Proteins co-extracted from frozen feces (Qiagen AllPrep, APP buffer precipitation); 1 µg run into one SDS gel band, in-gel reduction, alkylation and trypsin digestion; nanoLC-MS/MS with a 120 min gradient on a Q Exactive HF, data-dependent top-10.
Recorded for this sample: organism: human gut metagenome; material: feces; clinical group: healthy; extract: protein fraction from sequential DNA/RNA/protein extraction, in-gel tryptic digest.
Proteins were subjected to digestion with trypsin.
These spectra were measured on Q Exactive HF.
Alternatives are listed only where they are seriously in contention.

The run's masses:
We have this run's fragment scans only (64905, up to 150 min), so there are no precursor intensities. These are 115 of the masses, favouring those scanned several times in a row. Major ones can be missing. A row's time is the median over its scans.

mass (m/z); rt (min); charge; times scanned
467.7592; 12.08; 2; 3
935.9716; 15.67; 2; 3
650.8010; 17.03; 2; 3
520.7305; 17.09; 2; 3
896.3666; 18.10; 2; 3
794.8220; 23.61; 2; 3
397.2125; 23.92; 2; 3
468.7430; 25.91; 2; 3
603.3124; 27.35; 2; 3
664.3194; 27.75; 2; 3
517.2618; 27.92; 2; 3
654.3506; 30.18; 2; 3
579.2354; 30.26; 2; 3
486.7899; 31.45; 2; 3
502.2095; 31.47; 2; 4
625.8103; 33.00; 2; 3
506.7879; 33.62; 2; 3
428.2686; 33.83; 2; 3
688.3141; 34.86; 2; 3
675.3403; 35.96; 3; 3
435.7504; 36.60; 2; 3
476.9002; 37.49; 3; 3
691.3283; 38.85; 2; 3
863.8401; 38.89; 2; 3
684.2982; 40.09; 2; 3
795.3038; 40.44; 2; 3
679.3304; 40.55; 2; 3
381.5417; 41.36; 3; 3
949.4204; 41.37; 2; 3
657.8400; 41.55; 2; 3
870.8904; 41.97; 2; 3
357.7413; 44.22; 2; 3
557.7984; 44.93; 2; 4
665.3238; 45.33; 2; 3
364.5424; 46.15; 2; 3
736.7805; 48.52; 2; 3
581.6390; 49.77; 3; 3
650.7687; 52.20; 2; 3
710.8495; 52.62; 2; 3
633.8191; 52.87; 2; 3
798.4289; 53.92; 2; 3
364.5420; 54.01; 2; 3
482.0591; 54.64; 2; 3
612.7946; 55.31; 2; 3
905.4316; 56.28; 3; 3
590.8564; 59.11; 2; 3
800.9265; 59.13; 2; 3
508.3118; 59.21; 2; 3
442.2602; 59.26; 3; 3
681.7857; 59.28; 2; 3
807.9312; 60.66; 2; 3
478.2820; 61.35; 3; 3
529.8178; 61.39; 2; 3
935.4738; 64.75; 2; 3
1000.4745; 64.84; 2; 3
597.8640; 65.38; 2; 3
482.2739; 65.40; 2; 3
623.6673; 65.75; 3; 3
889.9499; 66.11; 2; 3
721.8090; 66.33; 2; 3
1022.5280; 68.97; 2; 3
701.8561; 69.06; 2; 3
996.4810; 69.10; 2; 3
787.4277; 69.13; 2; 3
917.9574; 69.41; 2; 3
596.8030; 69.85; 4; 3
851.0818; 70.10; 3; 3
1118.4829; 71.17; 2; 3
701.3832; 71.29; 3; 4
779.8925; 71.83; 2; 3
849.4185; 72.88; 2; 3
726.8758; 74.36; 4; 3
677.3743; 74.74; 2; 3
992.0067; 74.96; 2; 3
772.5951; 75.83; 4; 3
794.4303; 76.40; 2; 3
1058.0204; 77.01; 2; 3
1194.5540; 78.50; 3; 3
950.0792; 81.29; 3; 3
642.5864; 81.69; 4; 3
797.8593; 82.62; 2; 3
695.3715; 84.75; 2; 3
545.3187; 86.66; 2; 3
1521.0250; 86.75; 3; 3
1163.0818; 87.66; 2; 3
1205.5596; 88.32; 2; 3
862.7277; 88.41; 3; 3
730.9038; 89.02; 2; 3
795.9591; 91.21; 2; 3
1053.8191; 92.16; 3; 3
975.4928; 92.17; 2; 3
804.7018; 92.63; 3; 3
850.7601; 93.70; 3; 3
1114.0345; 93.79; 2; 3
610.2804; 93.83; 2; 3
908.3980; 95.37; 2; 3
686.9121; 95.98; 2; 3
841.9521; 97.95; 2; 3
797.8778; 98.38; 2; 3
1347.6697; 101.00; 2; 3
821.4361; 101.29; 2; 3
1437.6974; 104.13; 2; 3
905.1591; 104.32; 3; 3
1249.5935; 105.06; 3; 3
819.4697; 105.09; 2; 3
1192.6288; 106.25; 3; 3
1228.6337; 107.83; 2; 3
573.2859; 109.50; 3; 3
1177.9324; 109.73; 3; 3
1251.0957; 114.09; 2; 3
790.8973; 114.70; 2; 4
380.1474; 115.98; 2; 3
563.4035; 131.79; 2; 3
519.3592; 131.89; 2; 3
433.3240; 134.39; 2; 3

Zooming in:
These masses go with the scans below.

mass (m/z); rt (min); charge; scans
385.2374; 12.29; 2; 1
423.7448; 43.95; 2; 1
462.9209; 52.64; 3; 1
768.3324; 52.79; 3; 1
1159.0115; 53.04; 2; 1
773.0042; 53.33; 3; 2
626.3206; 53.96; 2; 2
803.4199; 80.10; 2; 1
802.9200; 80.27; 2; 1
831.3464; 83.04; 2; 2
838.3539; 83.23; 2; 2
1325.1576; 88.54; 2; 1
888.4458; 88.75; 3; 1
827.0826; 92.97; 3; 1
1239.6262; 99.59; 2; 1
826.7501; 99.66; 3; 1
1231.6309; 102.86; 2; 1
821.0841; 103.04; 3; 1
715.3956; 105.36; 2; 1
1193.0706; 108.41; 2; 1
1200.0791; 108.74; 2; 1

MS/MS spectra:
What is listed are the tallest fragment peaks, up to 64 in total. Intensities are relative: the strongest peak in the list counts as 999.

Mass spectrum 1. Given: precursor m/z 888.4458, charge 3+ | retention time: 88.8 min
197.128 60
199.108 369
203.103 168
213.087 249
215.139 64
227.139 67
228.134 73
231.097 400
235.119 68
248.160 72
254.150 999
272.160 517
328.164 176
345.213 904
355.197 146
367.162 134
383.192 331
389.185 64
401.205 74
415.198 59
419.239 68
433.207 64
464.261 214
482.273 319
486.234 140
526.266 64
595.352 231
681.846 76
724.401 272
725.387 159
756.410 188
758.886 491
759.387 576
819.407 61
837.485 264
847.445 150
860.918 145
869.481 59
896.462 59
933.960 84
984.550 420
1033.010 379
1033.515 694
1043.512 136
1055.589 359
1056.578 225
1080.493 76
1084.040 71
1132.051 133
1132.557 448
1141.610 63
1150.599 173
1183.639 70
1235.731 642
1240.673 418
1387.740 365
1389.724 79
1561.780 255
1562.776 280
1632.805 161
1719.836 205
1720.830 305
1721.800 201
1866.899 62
Peptide matches: {"GITEPTPTFSAC(pam)FGQAFLELHPTK": 0.90}
Marked peaks: 254.15 (b3-18); 345.21 (y3); 1033.52 (y18^2+ isotope); 272.16 (b3); 984.55 (y8); 1240.67 (y11); 231.10 (int. TE); 1033.01 (y18^2+); 199.11 (int. PT); 1387.74 (y12); 1055.59 (y9); 383.19 (b4-18); 482.27 (y4); 1720.83 (y15 isotope); 1562.78 (y13 isotope); 724.40 (y6); 837.49 (y7); 1561.78 (y13); 213.09 (int. TE-18); 595.35 (y5); 464.26 (y4-18); 1719.84 (y15); 203.10 (int. TE-28); 1632.81 (y14); 1132.05 (y20^2+); 933.96 (y16^2+); 401.21 (b4); 248.16 (y2); 1183.64 (y10); 235.12 (int. HP); 419.24 (y7^2+); 215.14 (int. IT); 433.21 (int. PTFS); 1866.90 (y16); 197.13 (int. IT-18)

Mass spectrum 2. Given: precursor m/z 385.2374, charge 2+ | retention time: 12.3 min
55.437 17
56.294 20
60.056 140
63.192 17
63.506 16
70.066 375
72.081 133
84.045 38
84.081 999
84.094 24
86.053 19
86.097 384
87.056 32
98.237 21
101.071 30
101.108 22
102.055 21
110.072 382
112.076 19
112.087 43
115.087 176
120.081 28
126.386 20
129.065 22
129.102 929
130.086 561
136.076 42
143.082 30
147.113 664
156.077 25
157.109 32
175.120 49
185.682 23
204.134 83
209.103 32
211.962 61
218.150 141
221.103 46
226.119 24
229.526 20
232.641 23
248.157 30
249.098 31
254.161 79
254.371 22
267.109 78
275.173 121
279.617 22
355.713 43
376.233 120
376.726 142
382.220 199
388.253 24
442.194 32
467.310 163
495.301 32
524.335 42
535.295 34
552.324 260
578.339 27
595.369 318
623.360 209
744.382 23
Peptide matches: {"RPQIGAK": 0.98}
Marked peaks: 84.08 (K-17 immonium); 129.10 (y1-18); 147.11 (y1); 130.09 (y1-17); 86.10 (L/I immonium); 70.07 (P immonium); 595.37 (a6); 552.32 (b5); 623.36 (b6); 382.22 (b3); 467.31 (a4); 376.73 (parent-17^2+); 218.15 (y2); 275.17 (y3); 376.23 (parent-18^2+); 254.16 (b2); 112.09 (R-17 immonium); 84.05 (Q-17 immonium); 535.30 (b5-17); 495.30 (b4); 101.07 (Q immonium); 248.16 (b4^2+); 226.12 (int. PQ); 388.25 (y4); 101.11 (K immonium); 129.07 (int. GA)

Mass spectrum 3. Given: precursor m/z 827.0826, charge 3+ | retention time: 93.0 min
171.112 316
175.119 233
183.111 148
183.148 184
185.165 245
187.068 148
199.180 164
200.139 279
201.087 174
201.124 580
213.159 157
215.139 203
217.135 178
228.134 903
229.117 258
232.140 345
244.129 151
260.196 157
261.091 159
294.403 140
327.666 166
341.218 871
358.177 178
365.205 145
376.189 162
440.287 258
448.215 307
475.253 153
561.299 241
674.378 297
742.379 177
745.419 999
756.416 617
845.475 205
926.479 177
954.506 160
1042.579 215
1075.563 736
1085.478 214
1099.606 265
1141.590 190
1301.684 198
Peptide matches: {"EMLN(deam)PTSAIAGM(ox)GLGSSVALITDGR isolated at M+1": 0.45, "EMLNPTSAIAGM(ox)GLGSSVALITDGR isolated at M+2": 0.40, "something unlisted": 0.15}
The extra dalton could be deamidation or an isotope peak.
Marked peaks (first sequence): 745.42 (y7); 228.13 (int. GLG); 1075.56 (y11); 232.14 (y2); 448.22 (y4); 674.38 (y6); 561.30 (y5); 175.12 (y1); 261.09 (b2)

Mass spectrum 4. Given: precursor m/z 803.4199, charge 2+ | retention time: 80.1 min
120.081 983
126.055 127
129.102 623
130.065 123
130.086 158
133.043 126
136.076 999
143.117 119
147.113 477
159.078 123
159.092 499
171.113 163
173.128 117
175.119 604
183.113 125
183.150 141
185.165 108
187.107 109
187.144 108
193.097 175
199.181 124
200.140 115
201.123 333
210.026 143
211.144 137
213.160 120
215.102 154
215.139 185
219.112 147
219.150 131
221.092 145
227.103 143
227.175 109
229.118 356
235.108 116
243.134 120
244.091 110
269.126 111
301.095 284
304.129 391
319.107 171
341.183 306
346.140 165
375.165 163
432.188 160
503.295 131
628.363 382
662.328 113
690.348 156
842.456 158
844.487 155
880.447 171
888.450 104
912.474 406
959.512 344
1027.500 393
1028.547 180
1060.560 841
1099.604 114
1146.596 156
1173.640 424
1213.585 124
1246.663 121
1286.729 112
Peptide matches: {"ASC(cam)LITDEVINTIR isolated at M+1": 0.50, "ASC(cam)LITDEVINTLR isolated at M+1": 0.50}
The sequence fits with Ile and with Leu.
Marked peaks (first sequence): 1060.56 (y9); 175.12 (y1); 1173.64 (y10); 959.51 (y8); 301.10 (b3-18); 319.11 (b3); 432.19 (b4); 844.49 (y7); 503.30 (y4); 133.04 (C(cam) immonium); 159.08 (b2); 1286.73 (y11)

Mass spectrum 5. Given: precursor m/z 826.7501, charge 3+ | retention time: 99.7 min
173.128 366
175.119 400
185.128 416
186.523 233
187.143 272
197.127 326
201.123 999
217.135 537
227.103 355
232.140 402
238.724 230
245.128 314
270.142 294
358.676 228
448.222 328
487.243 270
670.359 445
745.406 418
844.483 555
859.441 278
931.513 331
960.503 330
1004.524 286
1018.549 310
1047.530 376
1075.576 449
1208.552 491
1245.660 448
Peptide matches: {"EM(ox)LNPTSAIAGMGLGSSVALITDGR isolated at M+1": 0.45, "EMLNPTSAIAGM(ox)GLGSSVALITDGR isolated at M+1": 0.35, "EM(ox)LN(deam)PTSAIAGMGLGSSVALITDGR": 0.05}
Marked peaks (first sequence): 844.48 (y8); 1075.58 (y11); 1245.66 (y13); 745.41 (y7); 232.14 (y2); 175.12 (y1); 931.51 (y9); 448.22 (y4); 1018.55 (y10)

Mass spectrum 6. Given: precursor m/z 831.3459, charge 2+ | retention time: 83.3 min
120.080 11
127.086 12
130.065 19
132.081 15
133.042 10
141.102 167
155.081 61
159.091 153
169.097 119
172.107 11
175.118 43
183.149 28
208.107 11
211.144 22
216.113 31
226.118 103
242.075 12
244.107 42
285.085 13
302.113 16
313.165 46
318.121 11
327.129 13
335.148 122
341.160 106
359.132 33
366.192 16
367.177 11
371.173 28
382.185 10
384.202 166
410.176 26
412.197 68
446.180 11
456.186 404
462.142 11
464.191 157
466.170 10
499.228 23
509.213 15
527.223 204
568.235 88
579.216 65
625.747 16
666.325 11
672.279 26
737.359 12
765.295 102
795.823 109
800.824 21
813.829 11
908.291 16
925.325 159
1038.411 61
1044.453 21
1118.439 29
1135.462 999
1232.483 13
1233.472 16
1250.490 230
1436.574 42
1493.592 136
Peptide matches: {"APGWDPLC(cam)WDEC(cam)R": 0.99}
Marked peaks: 1135.46 (y8); 456.19 (int. PGWD); 1250.49 (y9); 527.22 (b5); 141.10 (a2); 384.20 (a4); 925.33 (y6); 464.19 (y3); 159.09 (W immonium); 1493.59 (y11); 335.15 (y2); 169.10 (b2); 795.82 (y12^2+); 341.16 (int. PGW); 226.12 (b3); 765.30 (y5); 568.24 (y8^2+); 412.20 (b4); 579.22 (y4); 155.08 (int. PG); 1038.41 (y7); 175.12 (y1); 1436.57 (y10); 244.11 (int. GW); 359.13 (int. GWD); 216.11 (int. GW-28); 1118.44 (y8-17); 183.15 (int. PL-28); 371.17 (int. PLC(cam)); 672.28 (int. PLC(cam)WD); 499.23 (a5); 211.14 (int. PL); 908.29 (y6-17); 1233.47 (y9-17); 302.11 (int. WD); 625.75 (y9^2+); 509.21 (b5-18); 1232.48 (y9-18); 737.36 (b7); 127.09 (int. PG-28); 208.11 (b3-18); 462.14 (int. C(cam)WD); 666.33 (int. PGWDPL); 446.18 (y3-18); 318.12 (y2-17); 133.04 (C(cam) immonium)

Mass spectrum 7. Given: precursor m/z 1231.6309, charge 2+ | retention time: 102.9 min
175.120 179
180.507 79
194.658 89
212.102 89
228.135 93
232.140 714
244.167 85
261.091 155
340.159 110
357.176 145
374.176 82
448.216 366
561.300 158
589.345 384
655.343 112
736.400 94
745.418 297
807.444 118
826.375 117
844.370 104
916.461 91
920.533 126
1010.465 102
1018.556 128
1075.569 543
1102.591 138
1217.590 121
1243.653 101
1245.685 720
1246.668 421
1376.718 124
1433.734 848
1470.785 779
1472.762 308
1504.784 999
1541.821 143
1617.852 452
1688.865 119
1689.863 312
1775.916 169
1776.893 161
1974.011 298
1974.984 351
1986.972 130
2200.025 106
Peptide matches: {"EMLNPTSAIAGMGLGSSVALITDGR isolated at M+1": 0.99}
Marked peaks: 1504.78 (y16); 1433.73 (y15); 1245.69 (y13); 232.14 (y2); 1075.57 (y11); 1617.85 (y17); 448.22 (y4); 1974.01 (y21); 745.42 (y7); 175.12 (y1); 1775.92 (y19); 561.30 (y5); 261.09 (b2); 357.18 (int. PTSA); 1018.56 (y10); 1376.72 (y14); 826.38 (b8-18); 228.14 (int. LN); 212.10 (int. NP); 374.18 (b3)

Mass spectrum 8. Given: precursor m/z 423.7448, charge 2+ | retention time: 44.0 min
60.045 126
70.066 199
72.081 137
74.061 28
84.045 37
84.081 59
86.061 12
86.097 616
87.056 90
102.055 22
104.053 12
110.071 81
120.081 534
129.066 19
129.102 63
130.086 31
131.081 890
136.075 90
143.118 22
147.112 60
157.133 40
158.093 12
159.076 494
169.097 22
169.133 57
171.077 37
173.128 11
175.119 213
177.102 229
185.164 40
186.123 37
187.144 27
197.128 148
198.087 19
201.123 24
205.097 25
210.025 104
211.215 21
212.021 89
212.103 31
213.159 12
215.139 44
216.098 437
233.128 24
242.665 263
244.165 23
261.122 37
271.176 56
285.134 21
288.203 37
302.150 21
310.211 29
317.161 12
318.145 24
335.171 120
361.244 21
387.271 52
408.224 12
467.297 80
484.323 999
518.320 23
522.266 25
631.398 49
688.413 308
Peptide matches: {"SAGFPVIR": 0.99}
Marked peaks: 484.32 (y4); 131.08 (a2); 86.10 (L/I immonium); 120.08 (F immonium); 159.08 (b2); 216.10 (b3); 688.41 (y6); 242.67 (y4^2+); 177.10 (int. GF-28); 175.12 (y1); 70.07 (P immonium); 197.13 (int. PV); 72.08 (V immonium); 60.05 (a1); 467.30 (y4-17); 169.13 (int. PV-28); 271.18 (y2-17); 387.27 (y3); 631.40 (y5); 185.16 (int. VI-28); 288.20 (y2); 310.21 (int. PVI); 205.10 (int. GF); 302.15 (int. GFP); 129.07 (int. AG); 198.09 (b3-18); 213.16 (int. VI); 158.09 (y1-17)

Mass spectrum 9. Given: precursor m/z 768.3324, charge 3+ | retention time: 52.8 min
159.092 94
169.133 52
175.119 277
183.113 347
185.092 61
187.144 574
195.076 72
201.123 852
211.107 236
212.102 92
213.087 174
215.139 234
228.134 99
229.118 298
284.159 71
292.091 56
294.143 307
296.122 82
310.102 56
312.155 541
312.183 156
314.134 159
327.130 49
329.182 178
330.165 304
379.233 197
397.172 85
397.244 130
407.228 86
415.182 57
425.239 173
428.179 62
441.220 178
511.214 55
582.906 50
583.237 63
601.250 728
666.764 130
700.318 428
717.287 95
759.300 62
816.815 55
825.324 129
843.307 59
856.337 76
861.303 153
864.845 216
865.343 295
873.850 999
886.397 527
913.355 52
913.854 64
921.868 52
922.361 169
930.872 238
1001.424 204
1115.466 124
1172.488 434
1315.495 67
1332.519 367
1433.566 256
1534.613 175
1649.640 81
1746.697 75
Peptide matches: {"EVTINPDTTC(cam)GNDWVC(cam)EHR": 0.99}
Marked peaks: 873.85 (y14^2+); 201.12 (a2); 601.25 (y4); 187.14 (int. TI-28); 312.16 (b3-18); 886.40 (y6); 1172.49 (y9); 700.32 (y5); 1332.52 (y10); 330.17 (b3); 229.12 (b2); 865.34 (y14-17^2+); 175.12 (y1); 1433.57 (y11); 930.87 (y15^2+); 211.11 (b2-18); 215.14 (int. TI); 864.85 (y14-18^2+); 1001.42 (y7); 441.22 (y3); 329.18 (int. TIN); 1534.61 (y12); 213.09 (int. PD); 425.24 (b4-18); 922.36 (y15-17^2+); 314.13 (int. PDT); 666.76 (y10^2+); 825.32 (y13^2+); 1115.47 (y8); 228.13 (int. IN); 717.29 (y11^2+); 159.09 (W immonium); 212.10 (int. NP); 296.12 (int. PDT-18); 1649.64 (y13); 1746.70 (y14); 1315.50 (y10-17); 583.24 (y4-18); 759.30 (y12-17^2+); 428.18 (int. NPDT); 185.09 (int. PD-28); 415.18 (int. PDTT); 816.82 (y13-17^2+); 921.87 (y15-18^2+); 327.13 (int. NPD)

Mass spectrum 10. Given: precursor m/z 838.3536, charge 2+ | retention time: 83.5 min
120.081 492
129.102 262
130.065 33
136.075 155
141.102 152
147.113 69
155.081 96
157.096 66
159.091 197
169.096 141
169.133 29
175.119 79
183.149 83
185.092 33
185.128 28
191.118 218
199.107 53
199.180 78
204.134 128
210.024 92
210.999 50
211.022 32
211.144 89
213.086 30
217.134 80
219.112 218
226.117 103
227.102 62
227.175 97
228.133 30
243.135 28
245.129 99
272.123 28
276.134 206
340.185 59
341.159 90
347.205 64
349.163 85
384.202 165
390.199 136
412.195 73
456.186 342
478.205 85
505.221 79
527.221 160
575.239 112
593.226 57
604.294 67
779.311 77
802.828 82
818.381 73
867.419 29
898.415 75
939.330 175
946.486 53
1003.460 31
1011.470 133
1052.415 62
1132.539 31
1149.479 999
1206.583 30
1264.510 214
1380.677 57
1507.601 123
Compared with scan 6, this peptide measures about 14.02 Da heavier. Recurring here: scan 6's b2, b3, b4, b5 and y1. Moved by the same mass: scan 6's y2 to 349.16, y3 to 478.21, y4 to 593.23, y5 to 779.31, y6 to 939.33.
Peptide matches: {"APGWDPLC(cam)WDEC(pam)R": 0.90}
Marked peaks: 1149.48 (y8); 456.19 (int. PGWD); 1264.51 (y9); 159.09 (W immonium); 939.33 (y6); 384.20 (a4); 527.22 (b5); 141.10 (a2); 169.10 (b2); 1507.60 (y11); 575.24 (y8^2+); 226.12 (b3); 341.16 (int. PGW); 349.16 (y2); 478.21 (y3); 802.83 (y12^2+); 175.12 (y1); 779.31 (y5); 412.20 (b4); 1052.42 (y7); 593.23 (y4)

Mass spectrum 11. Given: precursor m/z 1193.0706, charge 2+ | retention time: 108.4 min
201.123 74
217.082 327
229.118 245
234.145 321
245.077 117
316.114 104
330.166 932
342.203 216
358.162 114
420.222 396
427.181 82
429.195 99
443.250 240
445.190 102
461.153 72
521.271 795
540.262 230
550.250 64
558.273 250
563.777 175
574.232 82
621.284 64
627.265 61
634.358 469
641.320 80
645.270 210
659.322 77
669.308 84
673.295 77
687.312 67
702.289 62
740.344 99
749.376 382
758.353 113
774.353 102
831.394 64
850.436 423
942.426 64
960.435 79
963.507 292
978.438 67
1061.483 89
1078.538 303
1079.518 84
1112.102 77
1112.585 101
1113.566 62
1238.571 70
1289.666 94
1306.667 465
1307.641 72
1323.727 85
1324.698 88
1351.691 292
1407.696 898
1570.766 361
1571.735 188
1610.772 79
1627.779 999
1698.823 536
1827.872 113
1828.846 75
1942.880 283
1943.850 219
Peptide matches: {"TDILDEAGYTIDDLTDITWSK": 0.99}
Marked peaks: 1627.78 (y14); 330.17 (b3); 1407.70 (y12); 521.27 (y4); 1698.82 (y15); 634.36 (y5); 1306.67 (y11); 850.44 (y7); 420.22 (y3); 749.38 (y6); 1570.77 (y13); 217.08 (b2); 234.15 (y2); 1078.54 (y9); 963.51 (y8); 1942.88 (y17); 558.27 (b5); 229.12 (int. DI); 443.25 (b4); 540.26 (b5-18); 342.20 (int. DIL); 245.08 (int. DE); 358.16 (int. LDE); 1827.87 (y16); 758.35 (b7); 316.11 (int. DEA); 445.19 (int. TIDD); 429.20 (int. LDEA); 740.34 (b7-18); 1061.48 (b10-18); 669.31 (b6-18); 960.44 (b9-18); 1610.77 (y14-17); 659.32 (a6); 201.12 (int. DI-28); 687.31 (b6); 978.44 (b9)

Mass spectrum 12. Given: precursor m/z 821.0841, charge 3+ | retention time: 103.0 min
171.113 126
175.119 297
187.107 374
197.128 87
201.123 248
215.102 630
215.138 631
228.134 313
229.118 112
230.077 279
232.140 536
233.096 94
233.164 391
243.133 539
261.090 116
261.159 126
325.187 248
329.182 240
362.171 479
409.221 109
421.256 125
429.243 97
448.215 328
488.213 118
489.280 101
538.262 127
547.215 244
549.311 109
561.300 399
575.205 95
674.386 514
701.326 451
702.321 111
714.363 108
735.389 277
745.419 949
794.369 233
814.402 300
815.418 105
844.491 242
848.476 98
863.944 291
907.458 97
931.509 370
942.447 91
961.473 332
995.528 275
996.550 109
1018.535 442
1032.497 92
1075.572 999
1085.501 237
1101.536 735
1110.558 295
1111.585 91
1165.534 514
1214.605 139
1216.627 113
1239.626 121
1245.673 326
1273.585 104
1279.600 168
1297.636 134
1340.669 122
Peptide matches: {"EMLNPTSAIAGMGLGSSVALITDGR": 0.99}
Marked peaks: 1075.57 (y11); 745.42 (y7); 232.14 (y2); 674.39 (y6); 1018.54 (y10); 561.30 (y5); 931.51 (y9); 448.22 (y4); 1245.67 (y13); 228.13 (int. GLG); 175.12 (y1); 325.19 (int. LNP); 844.49 (y8); 329.18 (y6-17^2+); 488.21 (b4); 261.09 (b2); 815.42 (parent-17^3+); 1273.59 (b13); 233.10 (a2)

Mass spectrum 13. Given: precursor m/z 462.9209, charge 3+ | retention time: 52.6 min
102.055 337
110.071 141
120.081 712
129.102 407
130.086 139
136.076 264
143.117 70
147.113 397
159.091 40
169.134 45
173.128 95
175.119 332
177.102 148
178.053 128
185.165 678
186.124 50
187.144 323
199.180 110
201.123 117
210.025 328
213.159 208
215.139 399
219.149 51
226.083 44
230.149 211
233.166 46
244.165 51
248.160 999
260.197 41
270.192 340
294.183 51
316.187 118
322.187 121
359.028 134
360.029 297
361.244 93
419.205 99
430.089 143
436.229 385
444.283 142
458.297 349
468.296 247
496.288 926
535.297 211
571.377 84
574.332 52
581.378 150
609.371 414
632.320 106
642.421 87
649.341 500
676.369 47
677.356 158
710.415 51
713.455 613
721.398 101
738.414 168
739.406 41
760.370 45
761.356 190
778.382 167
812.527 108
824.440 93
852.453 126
Peptide matches: {"RLPELENVNFR": 0.99}
Marked peaks: 496.29 (b4); 120.08 (F immonium); 649.34 (y5); 609.37 (b5); 436.23 (y3); 270.19 (b2); 102.06 (E immonium); 175.12 (y1); 468.30 (a4); 535.30 (y4); 761.36 (y6-17); 738.41 (b6); 778.38 (y6); 581.38 (a5); 852.45 (b7); 322.19 (y2); 632.32 (y5-17); 419.21 (y3-17); 710.42 (a6); 760.37 (y6-18)

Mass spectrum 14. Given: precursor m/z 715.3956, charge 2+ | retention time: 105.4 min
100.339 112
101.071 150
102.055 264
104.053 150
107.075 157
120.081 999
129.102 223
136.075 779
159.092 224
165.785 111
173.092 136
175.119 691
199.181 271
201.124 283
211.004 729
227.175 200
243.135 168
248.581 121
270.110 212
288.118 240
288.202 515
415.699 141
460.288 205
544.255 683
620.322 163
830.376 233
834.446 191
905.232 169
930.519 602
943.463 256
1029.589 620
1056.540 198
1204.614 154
Peptide matches: {"ATDIVDELIATIR": 0.90}
Marked peaks: 175.12 (y1); 1029.59 (y9); 930.52 (y8); 288.20 (y2); 102.06 (E immonium); 288.12 (b3); 270.11 (b3-18); 460.29 (y4); 173.09 (b2)

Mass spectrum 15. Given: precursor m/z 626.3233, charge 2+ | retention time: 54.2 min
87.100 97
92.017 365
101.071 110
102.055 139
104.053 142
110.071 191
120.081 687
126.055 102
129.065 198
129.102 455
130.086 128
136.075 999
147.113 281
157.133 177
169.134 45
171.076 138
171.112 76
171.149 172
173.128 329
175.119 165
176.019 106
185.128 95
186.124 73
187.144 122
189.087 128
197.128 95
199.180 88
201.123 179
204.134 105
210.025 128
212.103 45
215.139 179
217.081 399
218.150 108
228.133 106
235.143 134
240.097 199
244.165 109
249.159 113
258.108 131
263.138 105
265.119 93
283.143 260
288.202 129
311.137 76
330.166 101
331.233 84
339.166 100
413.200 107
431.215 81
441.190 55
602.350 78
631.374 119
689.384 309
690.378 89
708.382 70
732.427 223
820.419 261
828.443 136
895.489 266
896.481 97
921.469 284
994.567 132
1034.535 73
Peptide matches: {"TDLTMSAAELAK isolated at M+1": 0.99}
Marked peaks: 129.10 (y1-18); 217.08 (b2); 689.38 (y7); 921.47 (y9); 147.11 (y1); 820.42 (y8); 201.12 (y2-17); 104.05 (M immonium); 102.06 (E immonium); 130.09 (y1-17); 189.09 (a2); 218.15 (y2); 413.20 (b4-18); 330.17 (b3); 331.23 (y3); 431.22 (b4); 602.35 (y6)

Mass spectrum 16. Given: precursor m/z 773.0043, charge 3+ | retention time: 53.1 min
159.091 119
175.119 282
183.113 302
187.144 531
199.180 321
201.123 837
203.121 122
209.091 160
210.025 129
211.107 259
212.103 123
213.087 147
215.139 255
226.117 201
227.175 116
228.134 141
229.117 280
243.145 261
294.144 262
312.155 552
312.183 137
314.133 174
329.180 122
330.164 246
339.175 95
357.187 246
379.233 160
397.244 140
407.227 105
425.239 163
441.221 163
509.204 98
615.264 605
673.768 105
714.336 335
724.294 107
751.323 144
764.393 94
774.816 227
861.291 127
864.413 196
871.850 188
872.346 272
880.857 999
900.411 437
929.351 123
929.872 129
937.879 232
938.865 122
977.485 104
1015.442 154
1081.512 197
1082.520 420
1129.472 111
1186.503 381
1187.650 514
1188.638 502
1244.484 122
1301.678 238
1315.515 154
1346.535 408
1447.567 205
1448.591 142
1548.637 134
Compared with scan 9, the neutral mass is about 14.02 Da heavier. The peaks in common include scan 9's b2, b3, y1 and y3. Moved by the same mass: that scan's y4 to 615.26, y5 to 714.34, y6 to 900.41, y7 to 1015.44, y8 to 1129.47.
Peptide matches: {"EVTINPDTTC(cam)GNDWVC(pam)EHR": 0.90}
Marked peaks: 880.86 (y14^2+); 201.12 (a2); 615.26 (y4); 312.16 (b3-18); 187.14 (int. TI-28); 900.41 (y6); 1346.54 (y10); 1186.50 (y9); 714.34 (y5); 175.12 (y1); 229.12 (b2); 872.35 (y14-17^2+); 211.11 (b2-18); 215.14 (int. TI); 330.16 (b3); 937.88 (y15^2+); 774.82 (y12^2+); 1447.57 (y11); 871.85 (y14-18^2+); 314.13 (int. PDT); 441.22 (y3); 425.24 (b4-18); 1015.44 (y7); 213.09 (int. PD); 228.13 (int. IN); 1548.64 (y12); 212.10 (int. NP); 329.18 (int. TIN); 159.09 (W immonium); 1129.47 (y8); 724.29 (y11^2+); 673.77 (y10^2+)

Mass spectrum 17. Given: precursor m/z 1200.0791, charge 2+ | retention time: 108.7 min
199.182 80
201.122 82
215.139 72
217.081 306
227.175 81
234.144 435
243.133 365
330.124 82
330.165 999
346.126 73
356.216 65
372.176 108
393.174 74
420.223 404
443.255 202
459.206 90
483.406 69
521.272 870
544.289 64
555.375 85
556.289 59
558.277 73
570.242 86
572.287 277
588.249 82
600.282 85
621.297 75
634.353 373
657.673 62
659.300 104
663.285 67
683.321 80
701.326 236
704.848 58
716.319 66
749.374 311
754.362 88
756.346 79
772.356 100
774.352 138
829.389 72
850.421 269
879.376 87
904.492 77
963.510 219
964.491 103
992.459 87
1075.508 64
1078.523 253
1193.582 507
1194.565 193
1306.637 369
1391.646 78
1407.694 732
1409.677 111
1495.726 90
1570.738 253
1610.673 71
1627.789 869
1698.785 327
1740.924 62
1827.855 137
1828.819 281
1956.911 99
Peptide matches: not identified

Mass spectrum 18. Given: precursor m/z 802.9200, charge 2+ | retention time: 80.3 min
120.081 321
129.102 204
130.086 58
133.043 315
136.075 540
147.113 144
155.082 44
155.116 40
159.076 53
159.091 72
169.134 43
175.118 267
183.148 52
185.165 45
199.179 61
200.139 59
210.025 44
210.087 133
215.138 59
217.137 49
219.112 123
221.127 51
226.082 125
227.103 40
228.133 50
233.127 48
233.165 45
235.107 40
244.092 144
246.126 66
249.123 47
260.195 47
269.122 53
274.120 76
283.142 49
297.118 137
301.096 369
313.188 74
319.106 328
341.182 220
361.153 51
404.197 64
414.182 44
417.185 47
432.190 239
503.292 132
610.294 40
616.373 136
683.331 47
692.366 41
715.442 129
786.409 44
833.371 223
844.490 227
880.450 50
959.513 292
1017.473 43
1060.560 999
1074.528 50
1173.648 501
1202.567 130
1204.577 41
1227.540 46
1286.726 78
Peptide matches: {"ASC(cam)LITDEVINTIR": 0.50, "ASC(cam)LITDEVINTLR": 0.50}
The sequence fits with Ile and with Leu.
Marked peaks (first sequence): 1060.56 (y9); 1173.65 (y10); 301.10 (b3-18); 319.11 (b3); 133.04 (C(cam) immonium); 959.51 (y8); 175.12 (y1); 432.19 (b4); 844.49 (y7); 616.37 (y5); 503.29 (y4); 715.44 (y6); 1286.73 (y11); 274.12 (int. C(cam)L); 246.13 (int. C(cam)L-28); 404.20 (a4); 200.14 (int. IN-28); 215.14 (int. IT); 159.08 (b2); 361.15 (int. SC(cam)L); 228.13 (int. IN); 414.18 (b4-18)

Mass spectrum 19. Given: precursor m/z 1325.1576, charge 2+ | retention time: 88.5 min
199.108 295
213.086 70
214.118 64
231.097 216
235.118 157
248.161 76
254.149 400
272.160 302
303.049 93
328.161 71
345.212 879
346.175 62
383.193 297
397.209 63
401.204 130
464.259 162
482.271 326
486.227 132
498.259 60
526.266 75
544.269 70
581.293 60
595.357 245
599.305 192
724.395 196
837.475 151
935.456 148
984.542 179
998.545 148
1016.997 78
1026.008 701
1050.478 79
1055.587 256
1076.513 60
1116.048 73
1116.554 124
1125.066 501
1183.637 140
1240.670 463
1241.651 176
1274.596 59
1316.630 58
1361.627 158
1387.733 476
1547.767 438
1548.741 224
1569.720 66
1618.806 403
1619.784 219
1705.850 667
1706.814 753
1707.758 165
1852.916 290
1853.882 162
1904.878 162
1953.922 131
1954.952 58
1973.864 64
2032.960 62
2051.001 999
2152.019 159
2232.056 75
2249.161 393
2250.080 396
Relative to scan 1, the neutral mass is about 14.01 Da lighter. Recurring here: scan 1's y5, y6, y7, y8, y9, y10, y11 and y12. Moved by the same mass, divided by the ion's charge: scan 1's y13 to 1547.77, y14 to 1618.81, y15 to 1705.85, y16 to 1852.92, y18^2+ to 1026.01.
Peptide matches: {"GITEPTPTFSAC(cam)FGQAFLELHPTK": 0.99}
Marked peaks: 2051.00 (y18); 345.21 (y3); 1026.01 (y18^2+); 1705.85 (y15); 1125.07 (y20^2+); 1387.73 (y12); 1240.67 (y11); 1547.77 (y13); 1618.81 (y14); 254.15 (b3-18); 482.27 (y4); 272.16 (b3); 383.19 (b4-18); 199.11 (int. PT); 1852.92 (y16); 1055.59 (y9); 595.36 (y5); 231.10 (int. TE); 724.40 (y6); 599.31 (b6); 984.54 (y8); 464.26 (y4-18); 2152.02 (y19); 235.12 (int. HP); 837.48 (y7); 1183.64 (y10); 1953.92 (y17); 401.20 (b4); 1116.55 (y20-17^2+); 1017.00 (y18-18^2+); 248.16 (y2); 2232.06 (y20-17); 1116.05 (y20-18^2+); 213.09 (int. TE-18); 397.21 (int. PTPT); 346.18 (int. PTF); 2032.96 (y18-18); 581.29 (b6-18); 498.26 (b5); 1076.51 (y19^2+); 1316.63 (parent-17^2+)

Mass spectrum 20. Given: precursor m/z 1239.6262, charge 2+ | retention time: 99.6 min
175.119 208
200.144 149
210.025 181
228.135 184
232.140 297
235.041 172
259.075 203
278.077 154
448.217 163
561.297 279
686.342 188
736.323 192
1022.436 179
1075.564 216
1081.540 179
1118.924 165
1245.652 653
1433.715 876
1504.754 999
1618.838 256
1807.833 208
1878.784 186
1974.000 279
Peptide matches: {"EM(ox)LNPTSAIAGMGLGSSVALITDGR isolated at M+1": 0.85, "something unlisted": 0.15}
Marked peaks: 1504.75 (y16); 1433.72 (y15); 1245.65 (y13); 232.14 (y2); 561.30 (y5); 1974.00 (y21); 1075.56 (y11); 175.12 (y1); 259.08 (b2-18); 228.14 (int. LN); 448.22 (y4)

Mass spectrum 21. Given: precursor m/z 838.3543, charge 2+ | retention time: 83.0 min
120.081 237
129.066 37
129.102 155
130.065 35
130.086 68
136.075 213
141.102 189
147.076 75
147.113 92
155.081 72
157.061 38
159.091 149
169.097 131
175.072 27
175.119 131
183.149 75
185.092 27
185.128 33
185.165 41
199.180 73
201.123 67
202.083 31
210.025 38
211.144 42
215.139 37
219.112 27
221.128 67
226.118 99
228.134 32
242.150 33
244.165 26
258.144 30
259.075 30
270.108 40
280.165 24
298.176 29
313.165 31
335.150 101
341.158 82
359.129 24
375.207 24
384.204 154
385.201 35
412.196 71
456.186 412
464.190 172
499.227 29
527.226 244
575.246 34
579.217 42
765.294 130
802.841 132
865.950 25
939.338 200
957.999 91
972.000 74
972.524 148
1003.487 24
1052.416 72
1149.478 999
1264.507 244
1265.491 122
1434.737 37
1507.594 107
The same precursor as scan 10. A modification may sit on another residue here, which would move the fragments between the two sites. The peaks in common include that scan's y1, y6, y7, y8, y8^2+, y9, y11 and y12^2+.
Peptide matches: {"APGWDPLC(pam)WDEC(cam)R": 0.90}
Marked peaks: 1149.48 (y8); 456.19 (int. PGWD); 1264.51 (y9); 527.23 (b5); 939.34 (y6); 141.10 (a2); 464.19 (y3); 384.20 (a4); 159.09 (W immonium); 802.84 (y12^2+); 169.10 (b2); 175.12 (y1); 765.29 (y5); 1507.59 (y11); 335.15 (y2); 226.12 (b3); 341.16 (int. PGW); 183.15 (int. PL-28); 155.08 (int. PG); 1052.42 (y7); 412.20 (b4); 579.22 (y4); 211.14 (int. PL); 575.25 (y8^2+); 499.23 (a5)

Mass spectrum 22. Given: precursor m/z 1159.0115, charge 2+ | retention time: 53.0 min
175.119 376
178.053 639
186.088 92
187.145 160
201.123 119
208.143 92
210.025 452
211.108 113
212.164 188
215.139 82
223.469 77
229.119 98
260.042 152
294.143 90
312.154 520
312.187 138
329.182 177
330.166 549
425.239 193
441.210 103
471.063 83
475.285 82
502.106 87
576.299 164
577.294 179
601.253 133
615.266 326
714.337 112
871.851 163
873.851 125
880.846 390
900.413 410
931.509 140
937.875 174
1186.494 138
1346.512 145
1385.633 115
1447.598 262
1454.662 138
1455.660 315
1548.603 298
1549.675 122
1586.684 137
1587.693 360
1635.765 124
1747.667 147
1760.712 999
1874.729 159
Compared with scan 9, this peptide measures about 14.03 Da heavier. Shared peaks include that scan's b2, b3 and y1. Moved by the same mass, divided by the ion's charge: that scan's y5 to 714.34, y6 to 900.41, y11 to 1447.60, y14 to 1760.71, y14^2+ to 880.85.
Peptide matches: {"EVTINPDTTC(cam)GNDWVC(cam)E(me)HR": 0.85, "something unlisted": 0.15}
Marked peaks: 1760.71 (y14); 330.17 (b3); 312.15 (b3-18); 900.41 (y6); 880.85 (y14^2+); 175.12 (y1); 615.27 (y4); 1548.60 (y12); 1447.60 (y11); 425.24 (b4-18); 329.18 (int. TIN); 937.88 (y15^2+); 871.85 (y14-18^2+); 187.15 (int. TI-28); 1874.73 (y15); 1346.51 (y10); 1186.49 (y9); 201.12 (a2); 211.11 (b2-18); 714.34 (y5); 229.12 (b2); 215.14 (int. TI)

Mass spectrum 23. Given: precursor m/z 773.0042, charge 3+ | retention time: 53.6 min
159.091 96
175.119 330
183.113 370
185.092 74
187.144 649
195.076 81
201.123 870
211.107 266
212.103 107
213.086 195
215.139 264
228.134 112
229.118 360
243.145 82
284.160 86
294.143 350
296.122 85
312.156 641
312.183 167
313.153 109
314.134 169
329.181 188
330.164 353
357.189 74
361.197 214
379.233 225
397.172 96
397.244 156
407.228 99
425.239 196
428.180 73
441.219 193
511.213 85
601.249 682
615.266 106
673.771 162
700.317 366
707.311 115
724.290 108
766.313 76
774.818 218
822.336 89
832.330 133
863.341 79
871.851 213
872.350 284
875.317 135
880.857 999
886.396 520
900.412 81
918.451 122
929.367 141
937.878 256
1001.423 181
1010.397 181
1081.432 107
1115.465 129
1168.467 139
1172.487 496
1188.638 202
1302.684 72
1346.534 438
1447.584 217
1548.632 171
Same precursor as scan 16. A modification may sit on another residue here, which would move the fragments between the two sites. Shared peaks include scan 16's y10, y10^2+, y11, y11^2+, y12, y12^2+, y14^2+ and y15^2+.
Peptide matches: {"EVTINPDTTC(pam)GNDWVC(cam)EHR": 0.90}
Marked peaks: 880.86 (y14^2+); 201.12 (a2); 601.25 (y4); 187.14 (int. TI-28); 312.16 (b3-18); 886.40 (y6); 1172.49 (y9); 1346.53 (y10); 700.32 (y5); 229.12 (b2); 330.16 (b3); 175.12 (y1); 872.35 (y14-17^2+); 211.11 (b2-18); 215.14 (int. TI); 937.88 (y15^2+); 774.82 (y12^2+); 1447.58 (y11); 871.85 (y14-18^2+); 425.24 (b4-18); 213.09 (int. PD); 441.22 (y3); 329.18 (int. TIN); 1001.42 (y7); 1548.63 (y12); 314.13 (int. PDT); 673.77 (y10^2+); 929.37 (y15-17^2+); 832.33 (y13^2+); 1115.47 (y8); 228.13 (int. IN); 724.29 (y11^2+); 212.10 (int. NP); 159.09 (W immonium); 296.12 (int. PDT-18); 185.09 (int. PD-28)

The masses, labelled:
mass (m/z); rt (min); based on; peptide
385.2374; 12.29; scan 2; RPQIGAK
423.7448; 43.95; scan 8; SAGFPVIR
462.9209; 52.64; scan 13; RLPELENVNFR
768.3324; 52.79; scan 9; EVTINPDTTC(cam)GNDWVC(cam)EHR
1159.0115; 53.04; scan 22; EVTINPDTTC(cam)GNDWVC(cam)E(me)HR
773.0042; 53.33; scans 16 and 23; EVTINPDTTC(pam)GNDWVC(cam)EHR
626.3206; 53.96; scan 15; TDLTMSAAELAK isolated at M+1
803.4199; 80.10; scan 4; ASC(cam)LITDEVINTIR isolated at M+1 (I or L uncertain)
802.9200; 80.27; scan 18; ASC(cam)LITDEVINTIR (I or L uncertain)
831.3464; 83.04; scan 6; APGWDPLC(cam)WDEC(cam)R
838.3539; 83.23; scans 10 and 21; APGWDPLC(pam)WDEC(cam)R
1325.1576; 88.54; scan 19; GITEPTPTFSAC(cam)FGQAFLELHPTK
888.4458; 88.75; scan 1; GITEPTPTFSAC(pam)FGQAFLELHPTK
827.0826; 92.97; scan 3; EMLN(deam)PTSAIAGM(ox)GLGSSVALITDGR isolated at M+1 (uncertain)
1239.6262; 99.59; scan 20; EM(ox)LNPTSAIAGMGLGSSVALITDGR isolated at M+1
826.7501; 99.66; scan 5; EM(ox)LNPTSAIAGMGLGSSVALITDGR isolated at M+1 (modification uncertain)
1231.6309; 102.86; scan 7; EMLNPTSAIAGMGLGSSVALITDGR isolated at M+1
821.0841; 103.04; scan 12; EMLNPTSAIAGMGLGSSVALITDGR
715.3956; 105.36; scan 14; ATDIVDELIATIR
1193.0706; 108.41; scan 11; TDILDEAGYTIDDLTDITWSK
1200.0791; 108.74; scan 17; not assigned